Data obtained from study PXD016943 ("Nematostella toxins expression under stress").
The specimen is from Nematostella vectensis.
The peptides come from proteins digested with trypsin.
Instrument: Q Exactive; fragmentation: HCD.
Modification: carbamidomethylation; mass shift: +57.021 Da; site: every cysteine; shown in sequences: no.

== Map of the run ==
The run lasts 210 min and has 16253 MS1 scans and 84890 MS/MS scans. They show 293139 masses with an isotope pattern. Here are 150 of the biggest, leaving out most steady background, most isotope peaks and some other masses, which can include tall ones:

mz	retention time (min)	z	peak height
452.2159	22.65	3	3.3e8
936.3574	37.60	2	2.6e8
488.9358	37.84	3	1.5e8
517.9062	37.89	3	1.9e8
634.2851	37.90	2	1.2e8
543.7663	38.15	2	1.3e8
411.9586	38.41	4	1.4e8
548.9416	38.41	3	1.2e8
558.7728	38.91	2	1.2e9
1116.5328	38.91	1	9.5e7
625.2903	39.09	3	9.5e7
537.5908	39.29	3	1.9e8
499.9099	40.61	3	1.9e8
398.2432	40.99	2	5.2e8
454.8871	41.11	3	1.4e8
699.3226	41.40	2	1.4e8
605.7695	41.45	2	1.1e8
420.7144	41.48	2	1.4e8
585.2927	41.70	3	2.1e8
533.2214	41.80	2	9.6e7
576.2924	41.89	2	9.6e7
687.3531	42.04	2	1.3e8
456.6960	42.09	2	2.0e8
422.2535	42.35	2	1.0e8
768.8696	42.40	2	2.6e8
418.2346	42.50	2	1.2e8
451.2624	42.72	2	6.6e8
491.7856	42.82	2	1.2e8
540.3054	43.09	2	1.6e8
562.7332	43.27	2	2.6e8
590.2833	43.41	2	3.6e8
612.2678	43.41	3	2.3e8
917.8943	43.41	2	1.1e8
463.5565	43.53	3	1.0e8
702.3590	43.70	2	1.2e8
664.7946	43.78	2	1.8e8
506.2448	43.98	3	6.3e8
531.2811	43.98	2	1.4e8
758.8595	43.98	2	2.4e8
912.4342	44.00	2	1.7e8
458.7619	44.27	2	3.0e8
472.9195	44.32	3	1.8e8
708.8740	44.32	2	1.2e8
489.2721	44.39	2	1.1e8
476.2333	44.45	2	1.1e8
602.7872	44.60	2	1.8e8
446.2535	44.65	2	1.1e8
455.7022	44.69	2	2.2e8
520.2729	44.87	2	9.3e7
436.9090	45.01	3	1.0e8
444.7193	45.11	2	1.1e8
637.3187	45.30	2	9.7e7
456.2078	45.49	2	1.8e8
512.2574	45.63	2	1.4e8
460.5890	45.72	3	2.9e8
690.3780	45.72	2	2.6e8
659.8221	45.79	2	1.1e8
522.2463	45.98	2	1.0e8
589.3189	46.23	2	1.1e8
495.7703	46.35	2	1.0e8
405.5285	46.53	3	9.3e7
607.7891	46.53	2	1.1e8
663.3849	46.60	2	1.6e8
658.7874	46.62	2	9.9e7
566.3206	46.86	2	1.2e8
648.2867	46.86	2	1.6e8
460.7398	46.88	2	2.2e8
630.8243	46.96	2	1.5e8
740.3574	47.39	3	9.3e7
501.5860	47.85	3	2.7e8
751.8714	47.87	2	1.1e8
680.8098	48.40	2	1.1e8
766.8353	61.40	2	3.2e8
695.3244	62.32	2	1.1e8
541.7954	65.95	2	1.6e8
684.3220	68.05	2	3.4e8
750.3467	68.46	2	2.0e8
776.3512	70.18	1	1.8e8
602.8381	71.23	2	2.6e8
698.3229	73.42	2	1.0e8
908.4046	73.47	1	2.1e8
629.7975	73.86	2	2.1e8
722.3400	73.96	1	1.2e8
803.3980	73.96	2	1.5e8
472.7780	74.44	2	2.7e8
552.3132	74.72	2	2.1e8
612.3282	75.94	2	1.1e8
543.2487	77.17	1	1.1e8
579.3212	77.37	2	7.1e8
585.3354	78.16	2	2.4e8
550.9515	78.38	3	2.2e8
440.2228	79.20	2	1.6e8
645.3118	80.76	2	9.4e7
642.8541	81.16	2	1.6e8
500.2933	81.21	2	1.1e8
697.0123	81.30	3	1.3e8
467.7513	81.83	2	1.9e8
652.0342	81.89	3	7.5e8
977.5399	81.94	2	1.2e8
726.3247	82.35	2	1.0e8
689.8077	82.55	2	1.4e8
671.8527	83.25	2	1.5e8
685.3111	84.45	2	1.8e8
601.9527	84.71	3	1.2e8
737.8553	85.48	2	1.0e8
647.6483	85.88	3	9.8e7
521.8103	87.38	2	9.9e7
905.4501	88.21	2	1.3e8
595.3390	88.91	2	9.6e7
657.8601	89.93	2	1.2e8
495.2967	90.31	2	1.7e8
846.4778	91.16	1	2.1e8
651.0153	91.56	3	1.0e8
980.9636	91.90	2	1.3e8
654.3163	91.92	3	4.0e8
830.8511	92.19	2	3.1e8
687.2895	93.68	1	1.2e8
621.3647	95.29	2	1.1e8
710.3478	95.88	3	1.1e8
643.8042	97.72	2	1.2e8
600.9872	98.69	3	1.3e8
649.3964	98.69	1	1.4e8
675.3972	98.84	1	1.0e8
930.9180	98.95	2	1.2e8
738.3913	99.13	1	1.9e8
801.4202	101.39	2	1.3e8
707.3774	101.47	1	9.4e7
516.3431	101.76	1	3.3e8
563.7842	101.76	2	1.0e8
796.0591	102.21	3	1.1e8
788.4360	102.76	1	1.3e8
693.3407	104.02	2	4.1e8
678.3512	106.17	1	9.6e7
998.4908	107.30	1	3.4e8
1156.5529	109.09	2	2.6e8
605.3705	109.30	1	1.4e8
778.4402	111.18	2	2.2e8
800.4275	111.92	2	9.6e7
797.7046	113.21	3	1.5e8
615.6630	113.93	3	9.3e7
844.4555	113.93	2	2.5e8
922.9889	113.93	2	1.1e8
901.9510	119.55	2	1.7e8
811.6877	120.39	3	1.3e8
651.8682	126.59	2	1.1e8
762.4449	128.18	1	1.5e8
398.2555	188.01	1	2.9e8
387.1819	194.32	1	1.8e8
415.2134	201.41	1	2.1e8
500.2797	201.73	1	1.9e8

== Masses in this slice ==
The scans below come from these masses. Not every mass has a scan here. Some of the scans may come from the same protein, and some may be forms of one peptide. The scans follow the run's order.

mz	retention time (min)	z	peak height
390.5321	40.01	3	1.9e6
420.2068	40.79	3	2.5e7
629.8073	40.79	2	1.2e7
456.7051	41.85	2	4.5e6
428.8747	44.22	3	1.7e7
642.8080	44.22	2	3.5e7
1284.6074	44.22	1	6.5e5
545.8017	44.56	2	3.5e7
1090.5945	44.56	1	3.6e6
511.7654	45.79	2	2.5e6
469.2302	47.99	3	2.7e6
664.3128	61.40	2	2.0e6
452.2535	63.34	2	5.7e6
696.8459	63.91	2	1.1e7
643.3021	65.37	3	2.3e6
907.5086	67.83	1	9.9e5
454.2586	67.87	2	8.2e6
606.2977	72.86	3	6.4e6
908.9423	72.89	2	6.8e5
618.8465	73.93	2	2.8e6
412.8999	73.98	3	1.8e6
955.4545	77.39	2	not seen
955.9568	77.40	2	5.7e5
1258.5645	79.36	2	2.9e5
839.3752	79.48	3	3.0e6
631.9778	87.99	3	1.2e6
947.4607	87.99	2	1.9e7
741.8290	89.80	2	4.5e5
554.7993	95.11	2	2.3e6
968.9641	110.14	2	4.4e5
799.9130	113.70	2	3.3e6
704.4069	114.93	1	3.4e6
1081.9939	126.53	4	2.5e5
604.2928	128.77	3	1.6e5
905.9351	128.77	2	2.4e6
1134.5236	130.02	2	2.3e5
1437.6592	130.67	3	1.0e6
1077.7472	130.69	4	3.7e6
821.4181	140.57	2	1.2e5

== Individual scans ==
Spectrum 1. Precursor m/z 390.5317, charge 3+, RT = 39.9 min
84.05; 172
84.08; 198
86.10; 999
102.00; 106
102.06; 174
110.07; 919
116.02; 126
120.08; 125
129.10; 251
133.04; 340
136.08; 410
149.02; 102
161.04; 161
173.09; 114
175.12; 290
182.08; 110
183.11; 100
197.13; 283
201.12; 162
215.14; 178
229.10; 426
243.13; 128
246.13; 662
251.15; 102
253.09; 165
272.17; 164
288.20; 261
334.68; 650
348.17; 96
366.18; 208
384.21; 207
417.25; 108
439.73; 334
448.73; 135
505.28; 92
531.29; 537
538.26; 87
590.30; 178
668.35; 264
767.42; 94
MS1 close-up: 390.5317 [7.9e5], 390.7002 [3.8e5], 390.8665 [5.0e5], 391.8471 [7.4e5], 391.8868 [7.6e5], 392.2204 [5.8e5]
Peak identities: imm(L/I) at 86.10, imm(H) at 110.07, a2 at 246.13, y5++ at 334.68, y4 at 531.29, a1 at 133.04, y7-H2O++ at 439.73, y1 at 175.12, y5 at 668.35, y2 at 288.20, internal-EVH at 366.18, y6++ at 384.21, internal-IE-CO at 215.14, imm(E) at 102.06, imm(E-H2O) at 84.05, y7++ at 448.73, internal-IE at 243.13, y3 at 417.25, internal-EVH-H2O at 348.17, y6 at 767.42, y8++ at 505.28
Possible sequences: {"CIEVHNELR": "99%"}
Source protein: SCP domain-containing protein (NEMVEDRAFT_v1g214210, A7SLP0)

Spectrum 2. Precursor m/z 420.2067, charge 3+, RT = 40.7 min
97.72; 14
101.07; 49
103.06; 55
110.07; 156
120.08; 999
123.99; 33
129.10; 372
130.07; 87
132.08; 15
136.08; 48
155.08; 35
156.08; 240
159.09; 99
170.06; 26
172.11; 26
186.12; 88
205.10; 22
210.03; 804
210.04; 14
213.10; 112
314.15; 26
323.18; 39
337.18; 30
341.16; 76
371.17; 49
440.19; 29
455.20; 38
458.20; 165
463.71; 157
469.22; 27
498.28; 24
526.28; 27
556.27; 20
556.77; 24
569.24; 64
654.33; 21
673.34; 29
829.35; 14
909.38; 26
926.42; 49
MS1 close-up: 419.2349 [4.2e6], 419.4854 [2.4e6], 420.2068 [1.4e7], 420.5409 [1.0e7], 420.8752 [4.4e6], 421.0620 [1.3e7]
Peak identities: imm(F) at 120.08, y1 at 156.08, y5 at 458.20, y9++ at 463.71, imm(H) at 110.07, y2 at 213.10, imm(W) at 159.09, internal-GK at 186.12, internal-PGW at 341.16, y6-NH3 at 569.24, y4 at 371.17, y9 at 926.42, imm(Q) at 101.07, y9-NH3++ at 455.20, internal-PG at 155.08, b6++ at 337.18, y5-H2O at 440.19, b6 at 673.34, internal-PGWQ at 469.22, y9-NH3 at 909.38, y3 at 314.15, y11++ isotope at 556.77, b2 at 205.10, y11++ at 556.27, y8 at 829.35
Possible sequences: {"FGKPGWQSGTGH": "99%"}
Source protein: SCP domain-containing protein (NEMVEDRAFT_v1g214210, A7SLP0)

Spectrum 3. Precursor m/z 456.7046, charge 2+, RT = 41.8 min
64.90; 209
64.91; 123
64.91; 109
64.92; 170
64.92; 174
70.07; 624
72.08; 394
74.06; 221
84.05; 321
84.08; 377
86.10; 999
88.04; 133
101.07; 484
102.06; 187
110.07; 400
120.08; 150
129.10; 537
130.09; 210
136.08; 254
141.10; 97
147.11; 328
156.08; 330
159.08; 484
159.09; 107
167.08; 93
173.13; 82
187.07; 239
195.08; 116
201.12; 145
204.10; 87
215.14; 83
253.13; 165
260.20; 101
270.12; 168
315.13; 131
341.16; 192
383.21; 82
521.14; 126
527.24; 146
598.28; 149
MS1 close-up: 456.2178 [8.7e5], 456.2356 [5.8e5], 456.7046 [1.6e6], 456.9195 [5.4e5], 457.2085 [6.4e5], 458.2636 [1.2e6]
Peak identities: a2 at 159.08, imm(Q) at 101.07, imm(H) at 110.07, y1 at 156.08, imm(Q-NH3) at 84.05, b2 at 187.07, y3 at 341.16, y2 at 270.12, y5 at 598.28, y4 at 527.24, a1 at 88.04, b3 at 315.13, imm(W) at 159.09
Possible sequences: {"DAQAWANH": "99%"}
Source protein: SCP domain-containing protein (NEMVEDRAFT_v1g214210, A7SLP0)

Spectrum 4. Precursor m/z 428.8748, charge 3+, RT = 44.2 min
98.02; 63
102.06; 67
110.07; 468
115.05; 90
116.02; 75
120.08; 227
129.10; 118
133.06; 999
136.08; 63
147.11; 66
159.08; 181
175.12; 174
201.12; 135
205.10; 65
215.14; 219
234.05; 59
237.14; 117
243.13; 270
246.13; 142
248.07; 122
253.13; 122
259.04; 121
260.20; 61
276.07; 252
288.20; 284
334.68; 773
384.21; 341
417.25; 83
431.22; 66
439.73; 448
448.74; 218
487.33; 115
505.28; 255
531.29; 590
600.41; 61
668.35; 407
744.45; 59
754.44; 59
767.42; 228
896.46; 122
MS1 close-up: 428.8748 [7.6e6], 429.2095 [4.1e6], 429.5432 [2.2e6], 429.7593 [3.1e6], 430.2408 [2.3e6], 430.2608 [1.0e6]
Compared with scan 1, this peptide measures about 115.03 Da heavier. The peaks in common include that scan's y3, y4, y5, y5++, y6, y6++, y7++ and y8++.
Peak identities: y5++ at 334.68, y4 at 531.29, imm(H) at 110.07, y7-H2O++ at 439.73, y5 at 668.35, y6++ at 384.21, y2 at 288.20, internal-IE at 243.13, y8++ at 505.28, b2 at 276.07, y6 at 767.42, internal-IE-CO at 215.14, y7++ at 448.74, y1 at 175.12, y7 at 896.46, a2 at 248.07, internal-VH at 237.14, y3 at 417.25, imm(E) at 102.06
Possible sequences: {"DCIEVHNELR": "99%"}
Source protein: SCP domain-containing protein (NEMVEDRAFT_v1g214210, A7SLP0)

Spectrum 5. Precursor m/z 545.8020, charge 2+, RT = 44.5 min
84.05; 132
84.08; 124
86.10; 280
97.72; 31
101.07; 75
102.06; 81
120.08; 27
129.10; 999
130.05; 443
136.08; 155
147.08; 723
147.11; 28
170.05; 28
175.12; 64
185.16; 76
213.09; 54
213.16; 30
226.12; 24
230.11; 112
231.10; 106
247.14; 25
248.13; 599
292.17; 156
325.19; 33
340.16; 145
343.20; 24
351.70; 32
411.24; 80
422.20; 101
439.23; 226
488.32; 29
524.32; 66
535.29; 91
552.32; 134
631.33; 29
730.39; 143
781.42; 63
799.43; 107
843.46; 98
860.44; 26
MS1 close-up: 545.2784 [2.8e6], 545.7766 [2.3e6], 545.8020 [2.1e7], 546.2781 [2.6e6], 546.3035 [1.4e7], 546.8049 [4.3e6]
Peak identities: y1 at 147.08, y2 at 248.13, y1-NH3 at 130.05, imm(L/I) at 86.10, internal-PAGNV at 439.23, b2 at 292.17, imm(Y) at 136.08, internal-PAGN at 340.16, b7 at 730.39, internal-PAGNVL at 552.32, imm(Q-NH3) at 84.05, imm(K-NH3) at 84.08, y2-H2O at 230.11, y8 at 799.43, y2-NH3 at 231.10, b8 at 843.46, internal-VL-CO at 185.16, imm(Q) at 101.07, y8-H2O at 781.42, internal-VL at 213.16, b6 at 631.33, internal-PAG at 226.12, y3-H2O at 343.20
Possible sequences: {"YKPAGNVLTQ": "99%"}
Source protein: SCP domain-containing protein (NEMVEDRAFT_v1g214210, A7SLP0)

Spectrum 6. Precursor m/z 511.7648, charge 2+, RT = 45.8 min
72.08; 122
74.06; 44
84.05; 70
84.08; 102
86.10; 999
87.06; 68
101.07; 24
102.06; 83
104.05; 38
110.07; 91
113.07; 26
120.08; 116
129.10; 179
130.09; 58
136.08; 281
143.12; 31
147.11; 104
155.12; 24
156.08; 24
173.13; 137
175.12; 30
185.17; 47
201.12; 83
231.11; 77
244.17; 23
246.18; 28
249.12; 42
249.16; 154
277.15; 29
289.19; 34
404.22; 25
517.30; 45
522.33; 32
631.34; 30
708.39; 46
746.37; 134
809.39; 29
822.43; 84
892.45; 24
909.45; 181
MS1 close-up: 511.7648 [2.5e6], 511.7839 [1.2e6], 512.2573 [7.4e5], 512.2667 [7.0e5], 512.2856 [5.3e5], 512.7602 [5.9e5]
Peak identities: imm(L/I) at 86.10, imm(Y) at 136.08, y1-H2O at 129.10, a2 at 249.16, y7 at 746.37, y1 at 147.11, imm(K-NH3) at 84.08, y2-NH3 at 201.12, imm(N) at 87.06, y1-NH3 at 130.09, y5 at 517.30, y3 at 289.19, y6 at 631.34, b2 at 277.15, y4 at 404.22
Possible sequences: {"IYDNLDAAK": "99%"}
Source protein: 40S ribosomal protein S24 (NEMVEDRAFT_v1g244934, A7SFM1)

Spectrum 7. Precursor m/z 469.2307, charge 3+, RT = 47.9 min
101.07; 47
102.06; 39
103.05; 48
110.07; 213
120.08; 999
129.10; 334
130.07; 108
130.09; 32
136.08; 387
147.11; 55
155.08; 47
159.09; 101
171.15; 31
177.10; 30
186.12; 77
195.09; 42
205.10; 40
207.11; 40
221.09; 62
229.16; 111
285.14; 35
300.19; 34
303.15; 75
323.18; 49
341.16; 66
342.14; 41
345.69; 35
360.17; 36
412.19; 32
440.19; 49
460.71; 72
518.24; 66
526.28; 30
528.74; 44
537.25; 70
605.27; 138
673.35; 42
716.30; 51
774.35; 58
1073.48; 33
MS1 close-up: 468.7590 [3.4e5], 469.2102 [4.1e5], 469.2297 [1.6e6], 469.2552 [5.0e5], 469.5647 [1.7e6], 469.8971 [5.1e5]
Against scan 2, the neutral mass is about 147.07 Da heavier. Recurring here: that scan's b2 and b6. Shifted by that mass: scan 2's y1 to 303.15 (y2 here), y2 to 360.17 (y3 here), y4 to 518.24 (y5 here), y5 to 605.27 (y6 here), y9 to 1073.48 (y10 here).
Peak identities: imm(F) at 120.08, imm(H) at 110.07, y6 at 605.27, imm(W) at 159.09, internal-GK at 186.12, y2 at 303.15, y10++ at 537.25, y5 at 518.24, internal-PGW at 341.16, y7-NH3 at 716.30, internal-PG at 155.08, imm(Q) at 101.07, y10-NH3++ at 528.74, internal-GH at 195.09, b6 at 673.35, b4-NH3++ at 207.11, b2 at 205.10, y3 at 360.17, y2-H2O at 285.14, y10 at 1073.48, a2 at 177.10
Possible sequences: {"FGKPGWQSGTGHF": "99%"}
Source protein: SCP domain-containing protein (NEMVEDRAFT_v1g214210, A7SLP0)

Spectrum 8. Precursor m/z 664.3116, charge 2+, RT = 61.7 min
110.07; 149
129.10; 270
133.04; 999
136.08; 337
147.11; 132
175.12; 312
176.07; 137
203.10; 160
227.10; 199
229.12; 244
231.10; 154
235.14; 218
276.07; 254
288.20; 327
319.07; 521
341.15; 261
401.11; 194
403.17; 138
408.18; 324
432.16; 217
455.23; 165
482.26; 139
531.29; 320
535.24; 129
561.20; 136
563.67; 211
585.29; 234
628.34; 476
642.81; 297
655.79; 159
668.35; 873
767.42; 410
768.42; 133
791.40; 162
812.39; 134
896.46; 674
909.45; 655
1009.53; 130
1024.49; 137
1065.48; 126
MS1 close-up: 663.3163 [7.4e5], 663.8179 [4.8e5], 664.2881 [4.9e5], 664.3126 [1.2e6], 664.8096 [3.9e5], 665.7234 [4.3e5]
Against scan 4, the neutral mass is about 43.01 Da heavier. Recurring here: scan 4's y1, y2, y4, y5, y6 and y7. Shifted by that mass: that scan's b2 to 319.07.
Peak identities: imm(C(cam)) at 133.04, y5 at 668.35, y7 at 896.46, b2 at 319.07, y6 at 767.42, y2 at 288.20, y4 at 531.29, y1 at 175.12, y9++ at 585.29, b3 at 432.16, parent-NH3++ at 655.79, imm(H) at 110.07, internal-CIE at 403.17, b4 at 561.20
Possible sequences: {"[Carbamyl]-DCIEVHNELR": "85%"}
Source protein: SCP domain-containing protein (NEMVEDRAFT_v1g214210, A7SLP0)

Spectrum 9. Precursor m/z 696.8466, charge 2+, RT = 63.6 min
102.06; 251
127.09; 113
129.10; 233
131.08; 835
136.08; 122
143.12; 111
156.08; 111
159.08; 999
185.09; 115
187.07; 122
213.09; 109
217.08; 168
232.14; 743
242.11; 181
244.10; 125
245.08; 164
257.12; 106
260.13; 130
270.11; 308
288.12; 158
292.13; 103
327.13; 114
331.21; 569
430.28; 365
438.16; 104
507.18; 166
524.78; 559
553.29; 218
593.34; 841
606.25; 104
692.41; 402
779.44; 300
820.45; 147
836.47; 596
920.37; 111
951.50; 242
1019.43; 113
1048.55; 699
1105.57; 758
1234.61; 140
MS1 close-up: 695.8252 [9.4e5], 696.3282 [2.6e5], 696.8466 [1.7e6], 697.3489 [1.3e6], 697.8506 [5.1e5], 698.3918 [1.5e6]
Peak identities: b2 at 159.08, y5 at 593.34, a2 at 131.08, y11 at 1105.57, y2 at 232.14, y10 at 1048.55, y8 at 836.47, y3 at 331.21, y10++ at 524.78, y6 at 692.41, y4 at 430.28, b3-H2O at 270.11, y7 at 779.44, imm(E) at 102.06, y9 at 951.50, y11++ at 553.29, b3 at 288.12, y12 at 1234.61, a3 at 260.13, internal-EG at 187.07, imm(Y) at 136.08, internal-PD-CO at 185.09, b4-H2O at 327.13, internal-PD at 213.09
Possible sequences: {"SAEGPDGSVYVVGR": "99%"}
Source protein: SCP domain-containing protein (NEMVEDRAFT_v1g214210, A7SLP0)

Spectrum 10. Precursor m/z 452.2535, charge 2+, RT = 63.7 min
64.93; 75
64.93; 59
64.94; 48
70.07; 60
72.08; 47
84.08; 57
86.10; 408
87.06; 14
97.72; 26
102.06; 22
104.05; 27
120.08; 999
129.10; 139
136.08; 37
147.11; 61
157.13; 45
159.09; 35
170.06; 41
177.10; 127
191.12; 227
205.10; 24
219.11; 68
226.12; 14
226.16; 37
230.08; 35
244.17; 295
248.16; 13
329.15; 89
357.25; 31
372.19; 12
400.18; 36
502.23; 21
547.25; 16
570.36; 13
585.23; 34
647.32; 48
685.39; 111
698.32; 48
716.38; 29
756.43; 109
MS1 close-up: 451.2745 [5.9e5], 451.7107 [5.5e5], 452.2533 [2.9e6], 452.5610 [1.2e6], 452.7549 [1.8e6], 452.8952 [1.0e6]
Peak identities: imm(F) at 120.08, imm(L/I) at 86.10, y2 at 244.17, a2 at 191.12, y1-H2O at 129.10, y6 at 685.39, y7 at 756.43, internal-DNV at 329.15, b2 at 219.11, y1 at 147.11, imm(P) at 70.07, imm(K-NH3) at 84.08, imm(V) at 72.08, y2-H2O at 226.16, internal-ADNV at 400.18, internal-DN at 230.08, y3 at 357.25, b5 at 547.25, imm(N) at 87.06, y5 at 570.36
Possible sequences: {"FADNVLPK": "99%"}
Source protein: SCP domain-containing protein (NEMVEDRAFT_v1g214210, A7SLP0)

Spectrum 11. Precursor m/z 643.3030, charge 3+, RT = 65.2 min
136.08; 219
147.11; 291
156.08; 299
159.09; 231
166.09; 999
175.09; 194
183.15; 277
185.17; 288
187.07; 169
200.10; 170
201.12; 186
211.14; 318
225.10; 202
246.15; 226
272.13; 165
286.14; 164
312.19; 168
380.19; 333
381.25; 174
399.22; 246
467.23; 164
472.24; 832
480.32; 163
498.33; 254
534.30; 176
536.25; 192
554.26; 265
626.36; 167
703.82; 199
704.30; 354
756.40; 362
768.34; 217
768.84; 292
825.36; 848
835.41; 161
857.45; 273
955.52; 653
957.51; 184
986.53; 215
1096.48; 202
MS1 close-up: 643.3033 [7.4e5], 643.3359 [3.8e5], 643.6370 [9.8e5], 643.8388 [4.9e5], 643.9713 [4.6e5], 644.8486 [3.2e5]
Peak identities: y1 at 166.09, b15++ at 825.36, b3 at 380.19, b14++ isotope at 768.84, b5 at 554.26, b14++ at 768.34, b13++ at 703.82, b5-H2O at 536.25, internal-SSP at 272.13, b4 at 467.23
Possible sequences: {"LEHSSPDSRPDQGENLF": "90%"}
Source protein: SCP domain-containing protein (NEMVEDRAFT_v1g214210, A7SLP0)

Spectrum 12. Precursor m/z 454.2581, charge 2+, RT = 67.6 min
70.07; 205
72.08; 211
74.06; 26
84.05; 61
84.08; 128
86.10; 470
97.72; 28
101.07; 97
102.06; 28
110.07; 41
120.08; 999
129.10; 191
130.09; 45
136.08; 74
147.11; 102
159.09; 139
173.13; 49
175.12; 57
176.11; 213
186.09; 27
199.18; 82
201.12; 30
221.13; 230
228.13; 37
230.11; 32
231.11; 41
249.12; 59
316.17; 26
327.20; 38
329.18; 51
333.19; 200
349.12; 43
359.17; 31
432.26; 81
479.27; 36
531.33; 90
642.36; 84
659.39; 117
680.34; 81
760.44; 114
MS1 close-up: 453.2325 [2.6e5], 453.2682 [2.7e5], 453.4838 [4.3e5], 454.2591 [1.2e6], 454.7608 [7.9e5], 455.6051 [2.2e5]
Peak identities: imm(F) at 120.08, a2 at 221.13, imm(V) at 72.08, y2 at 333.19, y1-H2O at 129.10, imm(W) at 159.09, imm(K-NH3) at 84.08, y5 at 659.39, y6 at 760.44, y1 at 147.11, imm(Q) at 101.07, y4 at 531.33, y5-NH3 at 642.36, y3 at 432.26, imm(Q-NH3) at 84.05, b2 at 249.12, internal-TQV at 329.18, y1-NH3 at 130.09, b2-H2O at 231.11, internal-QVV at 327.20, internal-QV at 228.13, internal-TQ at 230.11, b3-H2O at 359.17, y2-NH3 at 316.17, imm(T) at 74.06
Possible sequences: {"FTQVVWK": "99%"}
Source protein: SCP domain-containing protein (NEMVEDRAFT_v1g214210, A7SLP0)

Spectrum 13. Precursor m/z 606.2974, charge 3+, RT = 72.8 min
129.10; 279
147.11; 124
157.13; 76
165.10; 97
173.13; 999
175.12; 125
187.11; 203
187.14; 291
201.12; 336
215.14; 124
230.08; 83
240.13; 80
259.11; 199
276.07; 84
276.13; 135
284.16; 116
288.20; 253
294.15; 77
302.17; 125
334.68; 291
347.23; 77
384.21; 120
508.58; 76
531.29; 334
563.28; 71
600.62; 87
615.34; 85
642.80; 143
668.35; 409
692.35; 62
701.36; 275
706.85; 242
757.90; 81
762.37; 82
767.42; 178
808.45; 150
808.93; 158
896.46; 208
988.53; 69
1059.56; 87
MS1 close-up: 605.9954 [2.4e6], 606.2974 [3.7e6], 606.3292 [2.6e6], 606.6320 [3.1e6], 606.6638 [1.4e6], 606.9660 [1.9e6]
Relative to scan 4, the neutral mass is about 532.27 Da heavier. Recurring here: scan 4's y1, y2, y4, y5, y5++, y6, y6++ and y7.
Peak identities: y5 at 668.35, y4 at 531.29, y5++ at 334.68, y2 at 288.20, y11++ at 706.85, y7 at 896.46, b2-H2O at 259.11, y6 at 767.42, y10++ at 642.80, y1 at 175.12, y6++ at 384.21, parent-NH3+++ at 600.62, y12-NH3++ at 762.37, y13+++ at 563.28
Possible sequences: {"[Acetyl]-SFQKDCIEVHNELR": "99%"}
Source protein: SCP domain-containing protein (NEMVEDRAFT_v1g214210, A7SLP0)

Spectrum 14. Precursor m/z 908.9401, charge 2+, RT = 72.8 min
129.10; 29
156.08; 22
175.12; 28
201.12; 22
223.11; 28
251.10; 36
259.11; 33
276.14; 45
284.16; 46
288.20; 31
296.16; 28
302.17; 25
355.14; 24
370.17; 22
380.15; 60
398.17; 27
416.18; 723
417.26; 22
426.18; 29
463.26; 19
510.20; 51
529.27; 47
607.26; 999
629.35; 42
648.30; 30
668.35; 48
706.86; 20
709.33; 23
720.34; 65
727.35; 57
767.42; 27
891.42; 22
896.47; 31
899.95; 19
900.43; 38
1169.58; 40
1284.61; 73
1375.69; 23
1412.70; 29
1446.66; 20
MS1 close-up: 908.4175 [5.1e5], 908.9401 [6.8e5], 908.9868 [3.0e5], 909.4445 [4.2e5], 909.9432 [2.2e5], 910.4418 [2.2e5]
Same neutral mass as scan 13, in a different charge state and at about the same time. Recurring here: that scan's y1, y2, y5, y6, y7 and y11++.
Peak identities: y10 at 1284.61, y5 at 668.35, y9 at 1169.58, parent-NH3++ at 900.43, b2-H2O at 259.11, y7 at 896.47, y2 at 288.20, b5 at 648.30, y11 at 1412.70, y1 at 175.12, y6 at 767.42, y11++ at 706.86
Possible sequences: {"[Acetyl]-SFQKDCIEVHNELR": "90%"}
Source protein: SCP domain-containing protein (NEMVEDRAFT_v1g214210, A7SLP0)

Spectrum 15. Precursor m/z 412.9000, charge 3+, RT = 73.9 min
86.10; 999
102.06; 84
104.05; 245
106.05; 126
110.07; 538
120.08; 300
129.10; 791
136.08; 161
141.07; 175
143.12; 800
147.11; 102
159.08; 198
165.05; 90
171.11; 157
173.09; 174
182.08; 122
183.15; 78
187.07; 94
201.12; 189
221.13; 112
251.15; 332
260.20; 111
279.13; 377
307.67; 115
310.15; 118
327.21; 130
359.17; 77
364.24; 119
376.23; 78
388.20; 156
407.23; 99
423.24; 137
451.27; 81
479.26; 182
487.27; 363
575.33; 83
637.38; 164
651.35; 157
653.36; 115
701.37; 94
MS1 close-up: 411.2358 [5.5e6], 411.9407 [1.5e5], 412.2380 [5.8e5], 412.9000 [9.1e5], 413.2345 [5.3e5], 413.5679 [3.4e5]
Peak identities: imm(L/I) at 86.10, imm(H) at 110.07, b4 at 487.27, imm(M) at 104.05, internal-DILH at 479.26, y2 at 173.09, y6 at 651.35, b3 at 388.20, y4 at 423.24, internal-ILH at 364.24, y3 at 310.15, b6 at 701.37, internal-QMV at 359.17
Possible sequences: {"KQMVVDILHPG": "99%"}
Source protein: 40S ribosomal protein S24 (NEMVEDRAFT_v1g244934, A7SFM1)

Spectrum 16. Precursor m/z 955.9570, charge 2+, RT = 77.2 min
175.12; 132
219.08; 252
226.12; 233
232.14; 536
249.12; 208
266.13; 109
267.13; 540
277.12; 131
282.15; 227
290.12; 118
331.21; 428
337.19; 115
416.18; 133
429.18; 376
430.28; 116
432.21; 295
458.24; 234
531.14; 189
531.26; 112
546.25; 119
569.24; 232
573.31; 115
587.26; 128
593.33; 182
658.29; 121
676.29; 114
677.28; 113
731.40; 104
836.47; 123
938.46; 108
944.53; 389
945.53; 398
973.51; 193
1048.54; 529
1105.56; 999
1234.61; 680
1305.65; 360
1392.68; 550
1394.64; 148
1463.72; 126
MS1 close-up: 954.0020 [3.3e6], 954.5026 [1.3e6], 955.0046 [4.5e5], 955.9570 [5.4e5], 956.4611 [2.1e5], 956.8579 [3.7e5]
Peak identities: y11 at 1105.56, y12 at 1234.61, y14 at 1392.68, y2 at 232.14, y10 at 1048.54, y3 at 331.21, b4-H2O at 429.18, y13 at 1305.65, internal-AM[Oxidation] at 219.08, b3-H2O at 282.15, y5 at 593.33, y1 at 175.12, b6-H2O at 587.26, y15 at 1463.72, y8 at 836.47, b7-H2O at 658.29, internal-AM[Oxidation]A at 290.12, y4 at 430.28, b7 at 676.29
Possible sequences: {"EVAM[Oxidation]ASAEGPDGSVYVVGR at M+1": "99%"}
Source protein: SCP domain-containing protein (NEMVEDRAFT_v1g214210, A7SLP0)

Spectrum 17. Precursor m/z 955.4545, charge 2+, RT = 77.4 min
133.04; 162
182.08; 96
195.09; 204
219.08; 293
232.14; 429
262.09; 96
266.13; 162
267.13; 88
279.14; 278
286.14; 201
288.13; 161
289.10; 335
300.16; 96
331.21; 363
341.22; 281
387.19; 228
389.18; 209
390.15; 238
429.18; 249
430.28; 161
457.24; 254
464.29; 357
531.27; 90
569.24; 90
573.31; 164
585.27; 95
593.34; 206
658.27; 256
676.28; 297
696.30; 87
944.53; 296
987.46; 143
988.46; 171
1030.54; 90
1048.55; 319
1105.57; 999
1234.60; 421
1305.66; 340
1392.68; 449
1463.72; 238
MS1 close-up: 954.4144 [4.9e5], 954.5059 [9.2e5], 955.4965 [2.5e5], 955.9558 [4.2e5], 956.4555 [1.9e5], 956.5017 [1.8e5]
Compared with scan 9, this peptide measures about 517.22 Da heavier. The peaks in common include scan 9's y2, y3, y4, y5, y10, y11 and y12.
Peak identities: y11 at 1105.57, y14 at 1392.68, y2 at 232.14, y12 at 1234.60, y3 at 331.21, y13 at 1305.66, y10 at 1048.55, internal-AM[Oxidation] at 219.08, b4-H2O at 429.18, y15 at 1463.72, internal-VAM[Oxidation]A at 389.18, y5 at 593.34, y4 at 430.28, b3 at 300.16, y10-H2O at 1030.54
Possible sequences: {"EVAM[Oxidation]ASAEGPDGSVYVVGR": "99%"}
Source protein: SCP domain-containing protein (NEMVEDRAFT_v1g214210, A7SLP0)

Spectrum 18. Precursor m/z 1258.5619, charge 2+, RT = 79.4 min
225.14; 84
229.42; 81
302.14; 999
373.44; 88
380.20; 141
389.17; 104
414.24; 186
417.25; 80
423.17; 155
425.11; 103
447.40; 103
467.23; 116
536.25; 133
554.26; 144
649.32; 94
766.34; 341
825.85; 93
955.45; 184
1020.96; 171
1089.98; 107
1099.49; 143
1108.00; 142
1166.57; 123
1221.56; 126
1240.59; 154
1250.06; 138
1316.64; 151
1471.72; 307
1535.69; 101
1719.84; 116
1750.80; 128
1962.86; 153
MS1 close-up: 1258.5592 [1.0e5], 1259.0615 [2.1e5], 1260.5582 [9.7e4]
Relative to scan 11, this peptide measures about 588.22 Da heavier. Shared peaks include that scan's b3, b4 and b5.
Peak identities: y3 at 302.14, b7 at 766.34, b17++ at 955.45, b18++ at 1020.96, y18 at 1962.86, b5 at 554.26, b20-NH3++ at 1099.49, b20++ at 1108.00, b3 at 380.20, parent-NH3++ at 1250.06, b5-H2O at 536.25, y16 at 1750.80, b11 at 1221.56, b4 at 467.23, y4 at 389.17, b14 at 1535.69
Possible sequences: {"LEHSSPDSRPDQGENLFMSSPGE": "90%"}
Source protein: SCP domain-containing protein (NEMVEDRAFT_v1g214210, A7SLP0)

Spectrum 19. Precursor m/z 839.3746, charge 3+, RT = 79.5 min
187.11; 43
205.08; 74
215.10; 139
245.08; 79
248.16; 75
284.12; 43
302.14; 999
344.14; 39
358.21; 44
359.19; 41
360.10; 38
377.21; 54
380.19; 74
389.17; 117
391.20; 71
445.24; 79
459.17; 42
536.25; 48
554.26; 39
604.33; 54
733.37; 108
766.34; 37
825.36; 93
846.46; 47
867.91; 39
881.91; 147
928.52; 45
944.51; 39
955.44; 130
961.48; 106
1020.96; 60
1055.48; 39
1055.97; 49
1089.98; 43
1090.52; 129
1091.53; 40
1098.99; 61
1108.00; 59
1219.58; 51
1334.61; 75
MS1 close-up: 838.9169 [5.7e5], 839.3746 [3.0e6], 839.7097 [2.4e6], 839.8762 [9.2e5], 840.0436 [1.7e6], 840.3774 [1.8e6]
The same neutral mass as scan 18, at another charge and at about the same time. Shared peaks include that scan's b3, b5, b7, b17++, b18++, b20++, y3 and y4.
Peak identities: y3 at 302.14, b16++ at 881.91, b17++ at 955.44, y4 at 389.17, b15++ at 825.36, y2 at 205.08, b3 at 380.19, b20-H2O++ at 1098.99, b18++ at 1020.96, b20++ at 1108.00, b19-NH3++ at 1055.97, b5-H2O at 536.25, y3-H2O at 284.12, b5 at 554.26, b19-H2O++ at 1055.48, b7 at 766.34
Possible sequences: {"LEHSSPDSRPDQGENLFMSSPGE": "90%"}
Source protein: SCP domain-containing protein (NEMVEDRAFT_v1g214210, A7SLP0)

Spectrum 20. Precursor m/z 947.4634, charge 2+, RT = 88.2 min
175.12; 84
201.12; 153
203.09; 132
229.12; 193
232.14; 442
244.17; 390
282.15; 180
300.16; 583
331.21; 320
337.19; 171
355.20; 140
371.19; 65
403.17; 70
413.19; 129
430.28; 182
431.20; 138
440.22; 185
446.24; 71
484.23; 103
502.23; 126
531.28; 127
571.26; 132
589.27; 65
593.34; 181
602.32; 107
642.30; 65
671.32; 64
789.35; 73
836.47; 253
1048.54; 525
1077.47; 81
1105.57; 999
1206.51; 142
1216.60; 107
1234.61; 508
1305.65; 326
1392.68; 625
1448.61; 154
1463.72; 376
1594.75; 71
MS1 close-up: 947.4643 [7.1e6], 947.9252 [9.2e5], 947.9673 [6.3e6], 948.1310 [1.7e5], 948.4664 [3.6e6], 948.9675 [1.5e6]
Relative to scan 17, this peptide measures about 15.98 Da lighter. Shared peaks include scan 17's y4, y5, y10, y11, y12, y13, y14 and y15.
Peak identities: y11 at 1105.57, y14 at 1392.68, b3 at 300.16, y10 at 1048.54, y12 at 1234.61, y2 at 232.14, y15 at 1463.72, y13 at 1305.65, y3 at 331.21, y8 at 836.47, b2 at 229.12, y4 at 430.28, y5 at 593.34, b3-H2O at 282.15, a2 at 201.12, b4 at 431.20, b6-H2O at 571.26, internal-AM at 203.09, b4-H2O at 413.19, b5 at 502.23, y12-H2O at 1216.60, b5-H2O at 484.23, y1 at 175.12, b8 at 789.35, y16 at 1594.75, b7-H2O at 642.30, b6 at 589.27
Possible sequences: {"EVAMASAEGPDGSVYVVGR": "99%"}
Source protein: SCP domain-containing protein (NEMVEDRAFT_v1g214210, A7SLP0)

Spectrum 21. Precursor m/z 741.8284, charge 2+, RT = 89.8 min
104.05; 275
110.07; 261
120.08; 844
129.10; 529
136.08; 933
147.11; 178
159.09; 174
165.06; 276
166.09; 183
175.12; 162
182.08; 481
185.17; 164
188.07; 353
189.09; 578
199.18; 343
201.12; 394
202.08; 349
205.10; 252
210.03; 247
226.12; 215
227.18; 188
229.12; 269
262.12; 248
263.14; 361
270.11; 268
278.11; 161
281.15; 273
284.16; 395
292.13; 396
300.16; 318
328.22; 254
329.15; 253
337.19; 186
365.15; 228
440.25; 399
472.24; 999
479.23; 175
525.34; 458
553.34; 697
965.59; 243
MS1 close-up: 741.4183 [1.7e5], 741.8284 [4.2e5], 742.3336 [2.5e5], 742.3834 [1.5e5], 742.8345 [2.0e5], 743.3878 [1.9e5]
Peak identities: imm(Y) at 136.08, y1 at 182.08, a2 at 201.12, b3 at 300.16, imm(M) at 104.05, y2 at 281.15, b2 at 229.12, internal-GPD at 270.11
Possible sequences: {"EVAMASAEGPDGSVY": "55%"}
Source protein: SCP domain-containing protein (NEMVEDRAFT_v1g214210, A7SLP0), if the peptide is right

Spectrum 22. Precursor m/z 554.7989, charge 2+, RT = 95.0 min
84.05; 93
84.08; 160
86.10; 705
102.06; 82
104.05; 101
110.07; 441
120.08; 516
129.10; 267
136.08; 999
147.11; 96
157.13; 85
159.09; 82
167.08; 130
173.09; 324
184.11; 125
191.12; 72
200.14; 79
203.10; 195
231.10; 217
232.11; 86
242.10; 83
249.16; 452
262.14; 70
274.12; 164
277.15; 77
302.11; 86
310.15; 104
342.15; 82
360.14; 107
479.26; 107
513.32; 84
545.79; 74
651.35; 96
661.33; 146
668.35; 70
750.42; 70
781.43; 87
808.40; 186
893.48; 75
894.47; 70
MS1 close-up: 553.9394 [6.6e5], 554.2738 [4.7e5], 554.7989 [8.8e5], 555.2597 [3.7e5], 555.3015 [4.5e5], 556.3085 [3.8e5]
Compared with scan 15, this peptide measures about 128.09 Da lighter. The peaks in common include scan 15's y2, y3 and y6.
Peak identities: imm(L/I) at 86.10, imm(H) at 110.07, y2 at 173.09, internal-DILH at 479.26, y3 at 310.15, imm(M) at 104.05, y6 at 651.35, imm(Q-NH3) at 84.05, b7-H2O at 781.43, a2 at 232.11, b2-H2O at 242.10, b3-NH3 at 342.15, parent-H2O++ at 545.79, y7 at 750.42, b6-H2O at 668.35
Possible sequences: {"QMVVDILHPG": "80%"}
Source protein: 40S ribosomal protein S24 (NEMVEDRAFT_v1g244934, A7SFM1), if the peptide is right

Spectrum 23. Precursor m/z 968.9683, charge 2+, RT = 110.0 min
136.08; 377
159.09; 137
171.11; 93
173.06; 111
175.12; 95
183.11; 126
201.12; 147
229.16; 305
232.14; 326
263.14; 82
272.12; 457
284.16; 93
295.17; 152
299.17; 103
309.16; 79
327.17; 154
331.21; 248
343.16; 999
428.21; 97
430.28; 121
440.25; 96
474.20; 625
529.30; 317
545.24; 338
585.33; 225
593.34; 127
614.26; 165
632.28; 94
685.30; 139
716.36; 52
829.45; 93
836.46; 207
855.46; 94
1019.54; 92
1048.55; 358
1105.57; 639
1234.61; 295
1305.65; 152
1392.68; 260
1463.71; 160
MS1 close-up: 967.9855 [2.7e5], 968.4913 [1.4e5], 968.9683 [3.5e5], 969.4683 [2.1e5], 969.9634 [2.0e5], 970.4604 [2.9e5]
Relative to scan 20, this peptide measures about 43.01 Da heavier. The peaks in common include scan 20's y5, y8, y10, y11, y12, y13, y14 and y15. Shifted by that mass: that scan's b2 to 272.12, b3 to 343.16, b4 to 474.20, b5 to 545.24, b6 to 632.28.
Peak identities: b3 at 343.16, y11 at 1105.57, b4 at 474.20, b2 at 272.12, imm(Y) at 136.08, y10 at 1048.55, b5 at 545.24, y2 at 232.14, y12 at 1234.61, y14 at 1392.68, y3 at 331.21, y8 at 836.46, b6-H2O at 614.26, y15 at 1463.71, y13 at 1305.65, b7-H2O at 685.30, y5 at 593.34, y4 at 430.28, b1 at 173.06, y1 at 175.12, b6 at 632.28, internal-VA at 171.11, internal-VY at 263.14
Possible sequences: {"[Carbamyl]-EVAMASAEGPDGSVYVVGR": "90%"}
Source protein: SCP domain-containing protein (NEMVEDRAFT_v1g214210, A7SLP0)

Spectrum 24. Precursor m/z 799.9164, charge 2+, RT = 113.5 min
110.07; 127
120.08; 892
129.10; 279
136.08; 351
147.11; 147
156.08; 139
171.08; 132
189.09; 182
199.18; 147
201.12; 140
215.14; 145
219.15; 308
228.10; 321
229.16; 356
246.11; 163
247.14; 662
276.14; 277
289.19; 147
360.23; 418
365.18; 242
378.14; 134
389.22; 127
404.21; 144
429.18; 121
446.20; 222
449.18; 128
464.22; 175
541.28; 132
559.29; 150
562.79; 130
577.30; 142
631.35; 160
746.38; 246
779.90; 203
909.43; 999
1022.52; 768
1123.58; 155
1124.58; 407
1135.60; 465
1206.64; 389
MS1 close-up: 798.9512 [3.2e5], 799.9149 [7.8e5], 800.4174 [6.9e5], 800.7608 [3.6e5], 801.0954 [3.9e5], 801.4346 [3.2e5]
Compared with scan 6, the neutral mass is about 576.30 Da heavier. Recurring here: scan 6's y1, y3, y4, y6 and y7.
Peak identities: y8 at 909.43, imm(F) at 120.08, y9 at 1022.52, y10 at 1135.60, y11 at 1206.64, imm(Y) at 136.08, b3-H2O at 228.10, y1-H2O at 129.10, internal-GFA at 276.14, y7 at 746.38, b5-H2O at 446.20, b2 at 189.09, b5 at 464.22, b3 at 246.11, y6 at 631.35, b6-H2O at 559.29, y1 at 147.11, y3 at 289.19, y4 at 404.21, b6 at 577.30, y2-NH3 at 201.12, b2-H2O at 171.08, internal-GFAL at 389.22
Possible sequences: {"STGFALIYDNLDAAK": "99%"}
Source protein: 40S ribosomal protein S24 (NEMVEDRAFT_v1g244934, A7SFM1)

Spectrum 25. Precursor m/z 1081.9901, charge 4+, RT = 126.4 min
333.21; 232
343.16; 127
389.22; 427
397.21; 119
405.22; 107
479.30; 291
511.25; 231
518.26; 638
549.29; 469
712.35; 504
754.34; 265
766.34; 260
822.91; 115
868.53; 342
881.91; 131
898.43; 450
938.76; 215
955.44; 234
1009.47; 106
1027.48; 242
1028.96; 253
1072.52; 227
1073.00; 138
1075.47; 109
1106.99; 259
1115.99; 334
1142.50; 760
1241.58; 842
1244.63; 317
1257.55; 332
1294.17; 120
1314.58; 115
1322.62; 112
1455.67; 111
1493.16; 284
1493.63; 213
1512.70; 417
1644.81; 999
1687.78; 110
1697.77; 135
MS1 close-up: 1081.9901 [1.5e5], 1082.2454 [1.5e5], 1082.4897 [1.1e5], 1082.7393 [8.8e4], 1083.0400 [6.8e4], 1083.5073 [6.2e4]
Relative to scan 19, this peptide measures about 1808.83 Da heavier. Recurring here: that scan's b7, b16++ and b17++.
Peak identities: y10 at 1241.58, y9 at 1142.50, y6 at 712.35, y5 at 549.29, y7 at 898.43, y13 at 1512.70, b20++ at 1115.99, b23++ at 1257.55, b28++ at 1493.16, b7 at 766.34, b20-H2O++ at 1106.99, b18++ at 1028.96, y8 at 1027.48, b17++ at 955.44, y3 at 333.21, b16++ at 881.91, internal-AGDV at 343.16, internal-PGEI at 397.21, y11-H2O at 1322.62, y12 at 1455.67, b9 at 1009.47
Possible sequences: {"LEHSSPDSRPDQGENLFM[Oxidation]SSPGEIN[Deamidated]AGDVVDEWYSEVSK": "60%", "LEHSSPDSRPDQGENLFM[Oxidation]SSPGEINAGDVVDEWYSEVSK at M+1": "30%"}
Source protein: SCP domain-containing protein (NEMVEDRAFT_v1g214210, A7SLP0)

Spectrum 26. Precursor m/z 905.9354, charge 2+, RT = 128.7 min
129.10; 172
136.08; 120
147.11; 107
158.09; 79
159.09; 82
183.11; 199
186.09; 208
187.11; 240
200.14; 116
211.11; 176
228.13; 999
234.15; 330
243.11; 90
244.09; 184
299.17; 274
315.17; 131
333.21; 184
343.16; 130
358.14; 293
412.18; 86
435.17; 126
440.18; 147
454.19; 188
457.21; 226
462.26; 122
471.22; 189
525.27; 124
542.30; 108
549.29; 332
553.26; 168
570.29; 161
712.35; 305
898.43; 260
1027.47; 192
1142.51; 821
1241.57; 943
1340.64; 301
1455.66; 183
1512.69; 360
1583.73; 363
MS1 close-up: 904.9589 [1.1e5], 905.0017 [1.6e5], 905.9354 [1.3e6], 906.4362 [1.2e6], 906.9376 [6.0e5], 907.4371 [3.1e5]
Peak identities: b2 at 228.13, y10 at 1241.57, y9 at 1142.51, y14 at 1583.73, y13 at 1512.69, y5 at 549.29, y2 at 234.15, y6 at 712.35, y11 at 1340.64, internal-NAGD at 358.14, b3 at 299.17, y7 at 898.43, internal-VS at 187.11, internal-NA at 186.09, y8 at 1027.47, b5 at 471.22, b5-NH3 at 454.19, internal-AGD at 244.09, y3 at 333.21, y12 at 1455.66, b2-NH3 at 211.11, y1-H2O at 129.10, b6-NH3 at 553.26, b6 at 570.29, internal-AGDV at 343.16, y4 at 462.26, imm(Y) at 136.08, a2 at 200.14, a6 at 542.30, y1 at 147.11, internal-NAG at 243.11, imm(W) at 159.09, internal-NA-CO at 158.09
Possible sequences: {"INAGDVVDEWYSEVSK": "99%"}
Source protein: SCP domain-containing protein (NEMVEDRAFT_v1g214210, A7SLP0)

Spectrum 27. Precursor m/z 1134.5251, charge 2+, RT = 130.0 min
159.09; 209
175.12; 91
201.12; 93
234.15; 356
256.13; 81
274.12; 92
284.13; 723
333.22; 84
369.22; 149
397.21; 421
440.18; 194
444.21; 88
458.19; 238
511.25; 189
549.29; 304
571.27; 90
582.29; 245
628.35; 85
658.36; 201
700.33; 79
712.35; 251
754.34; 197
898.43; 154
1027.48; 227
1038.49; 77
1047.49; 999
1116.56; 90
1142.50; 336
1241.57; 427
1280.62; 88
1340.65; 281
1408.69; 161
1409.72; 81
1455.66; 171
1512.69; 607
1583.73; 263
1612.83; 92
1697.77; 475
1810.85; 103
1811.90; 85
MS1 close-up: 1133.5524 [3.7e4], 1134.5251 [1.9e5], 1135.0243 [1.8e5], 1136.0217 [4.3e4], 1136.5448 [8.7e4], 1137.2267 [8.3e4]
Relative to scan 26, the neutral mass is about 457.18 Da heavier. Recurring here: that scan's y5, y6, y7, y9, y11, y12, y13 and y14. Shifted by that mass: scan 26's b6 to 1027.48 (b11 here).
Peak identities: y19++ at 1047.49, internal-PGE at 284.13, y13 at 1512.69, y15 at 1697.77, b13 at 1241.57, internal-PGEI at 397.21, y2 at 234.15, y9 at 1142.50, y5 at 549.29, y11 at 1340.65, y14 at 1583.73, y6 at 712.35, internal-PGEINA at 582.29, b5 at 458.19, b11 at 1027.48, imm(W) at 159.09, b5-H2O at 440.18, internal-PGEIN at 511.25, y12 at 1455.66, y7 at 898.43, y16 at 1810.85, b6 at 571.27, y3 at 333.22, y19-H2O++ at 1038.49
Possible sequences: {"SSPGEINAGDVVDEWYSEVSK": "99%"}
Source protein: SCP domain-containing protein (NEMVEDRAFT_v1g214210, A7SLP0)

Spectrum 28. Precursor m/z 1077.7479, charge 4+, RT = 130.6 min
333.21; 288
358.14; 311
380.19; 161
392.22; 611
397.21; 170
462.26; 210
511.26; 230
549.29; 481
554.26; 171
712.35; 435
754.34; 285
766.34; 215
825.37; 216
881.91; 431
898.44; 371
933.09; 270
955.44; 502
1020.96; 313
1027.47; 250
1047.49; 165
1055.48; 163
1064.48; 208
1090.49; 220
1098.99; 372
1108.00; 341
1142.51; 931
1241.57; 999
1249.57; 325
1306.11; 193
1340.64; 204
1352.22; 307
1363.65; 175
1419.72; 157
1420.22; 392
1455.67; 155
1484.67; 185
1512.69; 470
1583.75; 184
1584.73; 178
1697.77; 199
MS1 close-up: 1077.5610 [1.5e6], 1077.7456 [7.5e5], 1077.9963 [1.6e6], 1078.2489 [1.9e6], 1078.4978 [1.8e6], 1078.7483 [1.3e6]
Relative to scan 18, this peptide measures about 1791.85 Da heavier. Recurring here: that scan's b3, b5, b7, b17++, b18++ and b20++.
Peak identities: y10 at 1241.57, y9 at 1142.51, b17++ at 955.44, y5 at 549.29, y13 at 1512.69, y6 at 712.35, b16++ at 881.91, b20-H2O++ at 1098.99, y7 at 898.44, b20++ at 1108.00, b18++ at 1020.96, internal-NAGD at 358.14, y3 at 333.21, y8 at 1027.47, b15++ at 825.37, b7 at 766.34, y4 at 462.26, b19++ at 1064.48, y11 at 1340.64, y15 at 1697.77, b24++ at 1306.11, b28++ at 1484.67, b5 at 554.26, internal-PGEI at 397.21, y19++ at 1047.49, b19-H2O++ at 1055.48, b3 at 380.19, y12 at 1455.67
Possible sequences: {"LEHSSPDSRPDQGENLFMSSPGEINAGDVVDEWYSEVSK": "99%"}
Source protein: SCP domain-containing protein (NEMVEDRAFT_v1g214210, A7SLP0)

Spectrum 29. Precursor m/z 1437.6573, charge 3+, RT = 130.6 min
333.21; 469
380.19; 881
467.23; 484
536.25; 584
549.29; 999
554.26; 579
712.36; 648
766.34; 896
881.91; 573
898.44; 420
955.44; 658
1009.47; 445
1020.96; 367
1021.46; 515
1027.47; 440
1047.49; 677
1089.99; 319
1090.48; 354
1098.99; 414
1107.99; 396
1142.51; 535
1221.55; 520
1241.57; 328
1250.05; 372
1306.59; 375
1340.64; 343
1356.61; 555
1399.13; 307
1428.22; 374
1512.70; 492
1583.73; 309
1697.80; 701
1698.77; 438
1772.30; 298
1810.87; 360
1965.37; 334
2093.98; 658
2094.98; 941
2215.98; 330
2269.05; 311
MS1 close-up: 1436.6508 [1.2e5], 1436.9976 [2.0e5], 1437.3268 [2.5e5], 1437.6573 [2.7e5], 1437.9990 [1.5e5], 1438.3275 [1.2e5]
Peak identities: y5 at 549.29, y19 at 2094.98, b7 at 766.34, b3 at 380.19, b17++ at 955.44, y6 at 712.36, b5-H2O at 536.25, b5 at 554.26, b16++ at 881.91, y9 at 1142.51, b11 at 1221.55, b18++ isotope at 1021.46, y13 at 1512.70, b4 at 467.23, y3 at 333.21, b9 at 1009.47, y8 at 1027.47, y15 at 1698.77, y7 at 898.44, b20-H2O++ at 1098.99, b20++ at 1107.99, b18++ at 1020.96, y11 at 1340.64, y36++ at 1965.37, y10 at 1241.57, y21 at 2269.05, y14 at 1583.73, b26++ at 1399.13, y32++ at 1772.30
Possible sequences: {"LEHSSPDSRPDQGENLFMSSPGEIN[Deamidated]AGDVVDEWYSEVSK at M+2": "75%", "LEHSSPDSRPDQGEN[Deamidated]LFMSSPGEINAGDVVDEWYSEVSK at M+2": "10%"}
Source protein: SCP domain-containing protein (NEMVEDRAFT_v1g214210, A7SLP0)

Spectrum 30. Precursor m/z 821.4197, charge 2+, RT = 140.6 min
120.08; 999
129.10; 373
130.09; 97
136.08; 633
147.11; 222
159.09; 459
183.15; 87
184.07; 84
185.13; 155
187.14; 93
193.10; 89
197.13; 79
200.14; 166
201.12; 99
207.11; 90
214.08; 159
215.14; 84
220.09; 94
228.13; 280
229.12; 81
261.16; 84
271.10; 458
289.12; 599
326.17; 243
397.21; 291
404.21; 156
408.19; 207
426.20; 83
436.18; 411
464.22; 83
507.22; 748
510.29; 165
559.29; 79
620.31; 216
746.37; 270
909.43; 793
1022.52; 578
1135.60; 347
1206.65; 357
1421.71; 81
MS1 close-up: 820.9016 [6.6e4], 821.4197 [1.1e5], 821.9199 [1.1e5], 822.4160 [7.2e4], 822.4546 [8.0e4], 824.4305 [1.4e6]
Relative to scan 24, the neutral mass is about 43.01 Da heavier. Shared peaks include scan 24's y1, y4, y7, y8, y9, y10 and y11. Shifted by that mass: that scan's b3 to 289.12, b5 to 507.22, b6 to 620.31.
Peak identities: imm(F) at 120.08, y8 at 909.43, b5 at 507.22, imm(Y) at 136.08, b3 at 289.12, y9 at 1022.52, b3-H2O at 271.10, b4 at 436.18, y1-H2O at 129.10, y11 at 1206.65, y10 at 1135.60, internal-NL at 228.13, y7 at 746.37, y1 at 147.11, b6 at 620.31, a4 at 408.19, y2-H2O at 200.14, b2-H2O at 214.08, y4 at 404.21, internal-AL at 185.13, y2-NH3 at 201.12, y1-NH3 at 130.09, internal-LD at 229.12
Possible sequences: {"[Carbamyl]-STGFALIYDNLDAAK": "90%"}
Source protein: 40S ribosomal protein S24 (NEMVEDRAFT_v1g244934, A7SFM1)

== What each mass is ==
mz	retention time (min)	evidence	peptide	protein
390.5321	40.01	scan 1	CIEVHNELR	SCP domain-containing protein (A7SLP0)
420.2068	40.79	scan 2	FGKPGWQSGTGH	SCP domain-containing protein (A7SLP0)
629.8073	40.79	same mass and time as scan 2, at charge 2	FGKPGWQSGTGH	SCP domain-containing protein (A7SLP0)
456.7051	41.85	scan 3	DAQAWANH	SCP domain-containing protein (A7SLP0)
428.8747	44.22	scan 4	DCIEVHNELR	SCP domain-containing protein (A7SLP0)
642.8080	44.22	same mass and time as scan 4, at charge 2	DCIEVHNELR	SCP domain-containing protein (A7SLP0)
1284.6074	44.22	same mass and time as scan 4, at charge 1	DCIEVHNELR	SCP domain-containing protein (A7SLP0)
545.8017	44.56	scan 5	YKPAGNVLTQ	SCP domain-containing protein (A7SLP0)
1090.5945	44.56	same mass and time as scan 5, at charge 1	YKPAGNVLTQ	SCP domain-containing protein (A7SLP0)
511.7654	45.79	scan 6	IYDNLDAAK	40S ribosomal protein S24 (A7SFM1)
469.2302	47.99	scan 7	FGKPGWQSGTGHF	SCP domain-containing protein (A7SLP0)
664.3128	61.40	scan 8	[Carbamyl]-DCIEVHNELR	SCP domain-containing protein (A7SLP0)
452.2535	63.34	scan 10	FADNVLPK	SCP domain-containing protein (A7SLP0)
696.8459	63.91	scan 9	SAEGPDGSVYVVGR	SCP domain-containing protein (A7SLP0)
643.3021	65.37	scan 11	LEHSSPDSRPDQGENLF	SCP domain-containing protein (A7SLP0)
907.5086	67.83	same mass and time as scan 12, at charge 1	FTQVVWK	SCP domain-containing protein (A7SLP0)
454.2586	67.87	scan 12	FTQVVWK	SCP domain-containing protein (A7SLP0)
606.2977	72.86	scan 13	[Acetyl]-SFQKDCIEVHNELR	SCP domain-containing protein (A7SLP0)
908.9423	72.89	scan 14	[Acetyl]-SFQKDCIEVHNELR	SCP domain-containing protein (A7SLP0)
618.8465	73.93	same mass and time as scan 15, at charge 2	KQMVVDILHPG	40S ribosomal protein S24 (A7SFM1)
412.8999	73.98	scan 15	KQMVVDILHPG	40S ribosomal protein S24 (A7SFM1)
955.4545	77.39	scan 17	EVAM[Oxidation]ASAEGPDGSVYVVGR	SCP domain-containing protein (A7SLP0)
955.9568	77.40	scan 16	EVAM[Oxidation]ASAEGPDGSVYVVGR at M+1	SCP domain-containing protein (A7SLP0)
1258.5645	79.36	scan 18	LEHSSPDSRPDQGENLFMSSPGE	SCP domain-containing protein (A7SLP0)
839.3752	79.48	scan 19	LEHSSPDSRPDQGENLFMSSPGE	SCP domain-containing protein (A7SLP0)
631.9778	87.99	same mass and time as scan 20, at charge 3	EVAMASAEGPDGSVYVVGR	SCP domain-containing protein (A7SLP0)
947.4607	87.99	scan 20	EVAMASAEGPDGSVYVVGR	SCP domain-containing protein (A7SLP0)
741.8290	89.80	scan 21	EVAMASAEGPDGSVY (uncertain)	SCP domain-containing protein (A7SLP0), if the peptide is right
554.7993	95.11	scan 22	QMVVDILHPG (uncertain)	40S ribosomal protein S24 (A7SFM1), if the peptide is right
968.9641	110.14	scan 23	[Carbamyl]-EVAMASAEGPDGSVYVVGR	SCP domain-containing protein (A7SLP0)
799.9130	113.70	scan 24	STGFALIYDNLDAAK	40S ribosomal protein S24 (A7SFM1)
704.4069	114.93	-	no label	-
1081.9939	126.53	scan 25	LEHSSPDSRPDQGENLFM[Oxidation]SSPGEIN[Deamidated]AGDVVDEWYSEVSK (uncertain)	SCP domain-containing protein (A7SLP0)
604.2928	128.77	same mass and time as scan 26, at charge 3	INAGDVVDEWYSEVSK	SCP domain-containing protein (A7SLP0)
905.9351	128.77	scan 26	INAGDVVDEWYSEVSK	SCP domain-containing protein (A7SLP0)
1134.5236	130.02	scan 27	SSPGEINAGDVVDEWYSEVSK	SCP domain-containing protein (A7SLP0)
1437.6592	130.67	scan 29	LEHSSPDSRPDQGENLFMSSPGEIN[Deamidated]AGDVVDEWYSEVSK at M+2 (uncertain)	SCP domain-containing protein (A7SLP0)
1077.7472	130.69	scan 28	LEHSSPDSRPDQGENLFMSSPGEINAGDVVDEWYSEVSK	SCP domain-containing protein (A7SLP0)
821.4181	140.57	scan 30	[Carbamyl]-STGFALIYDNLDAAK	40S ribosomal protein S24 (A7SFM1)

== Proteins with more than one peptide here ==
- Scans 1, 2, 3, 4, 5, 7, 8, 9, 10, 11, 12, 13, 14, 16, 17, 18, 19, 20, 23, 25, 26, 27, 28 and 29: 16 peptides of SCP domain-containing protein (NEMVEDRAFT_v1g214210, A7SLP0). These scans cover residues 2-15, 32-39, 46-84, 87-105 and 109-145 of its 146 residues. Scan 21 may belong here too.
- Scans 6, 15, 24 and 30: 3 peptides of 40S ribosomal protein S24 (NEMVEDRAFT_v1g244934, A7SFM1). These scans cover residues 22-32 and 70-84 of its 132 residues. Scan 22 may belong here too.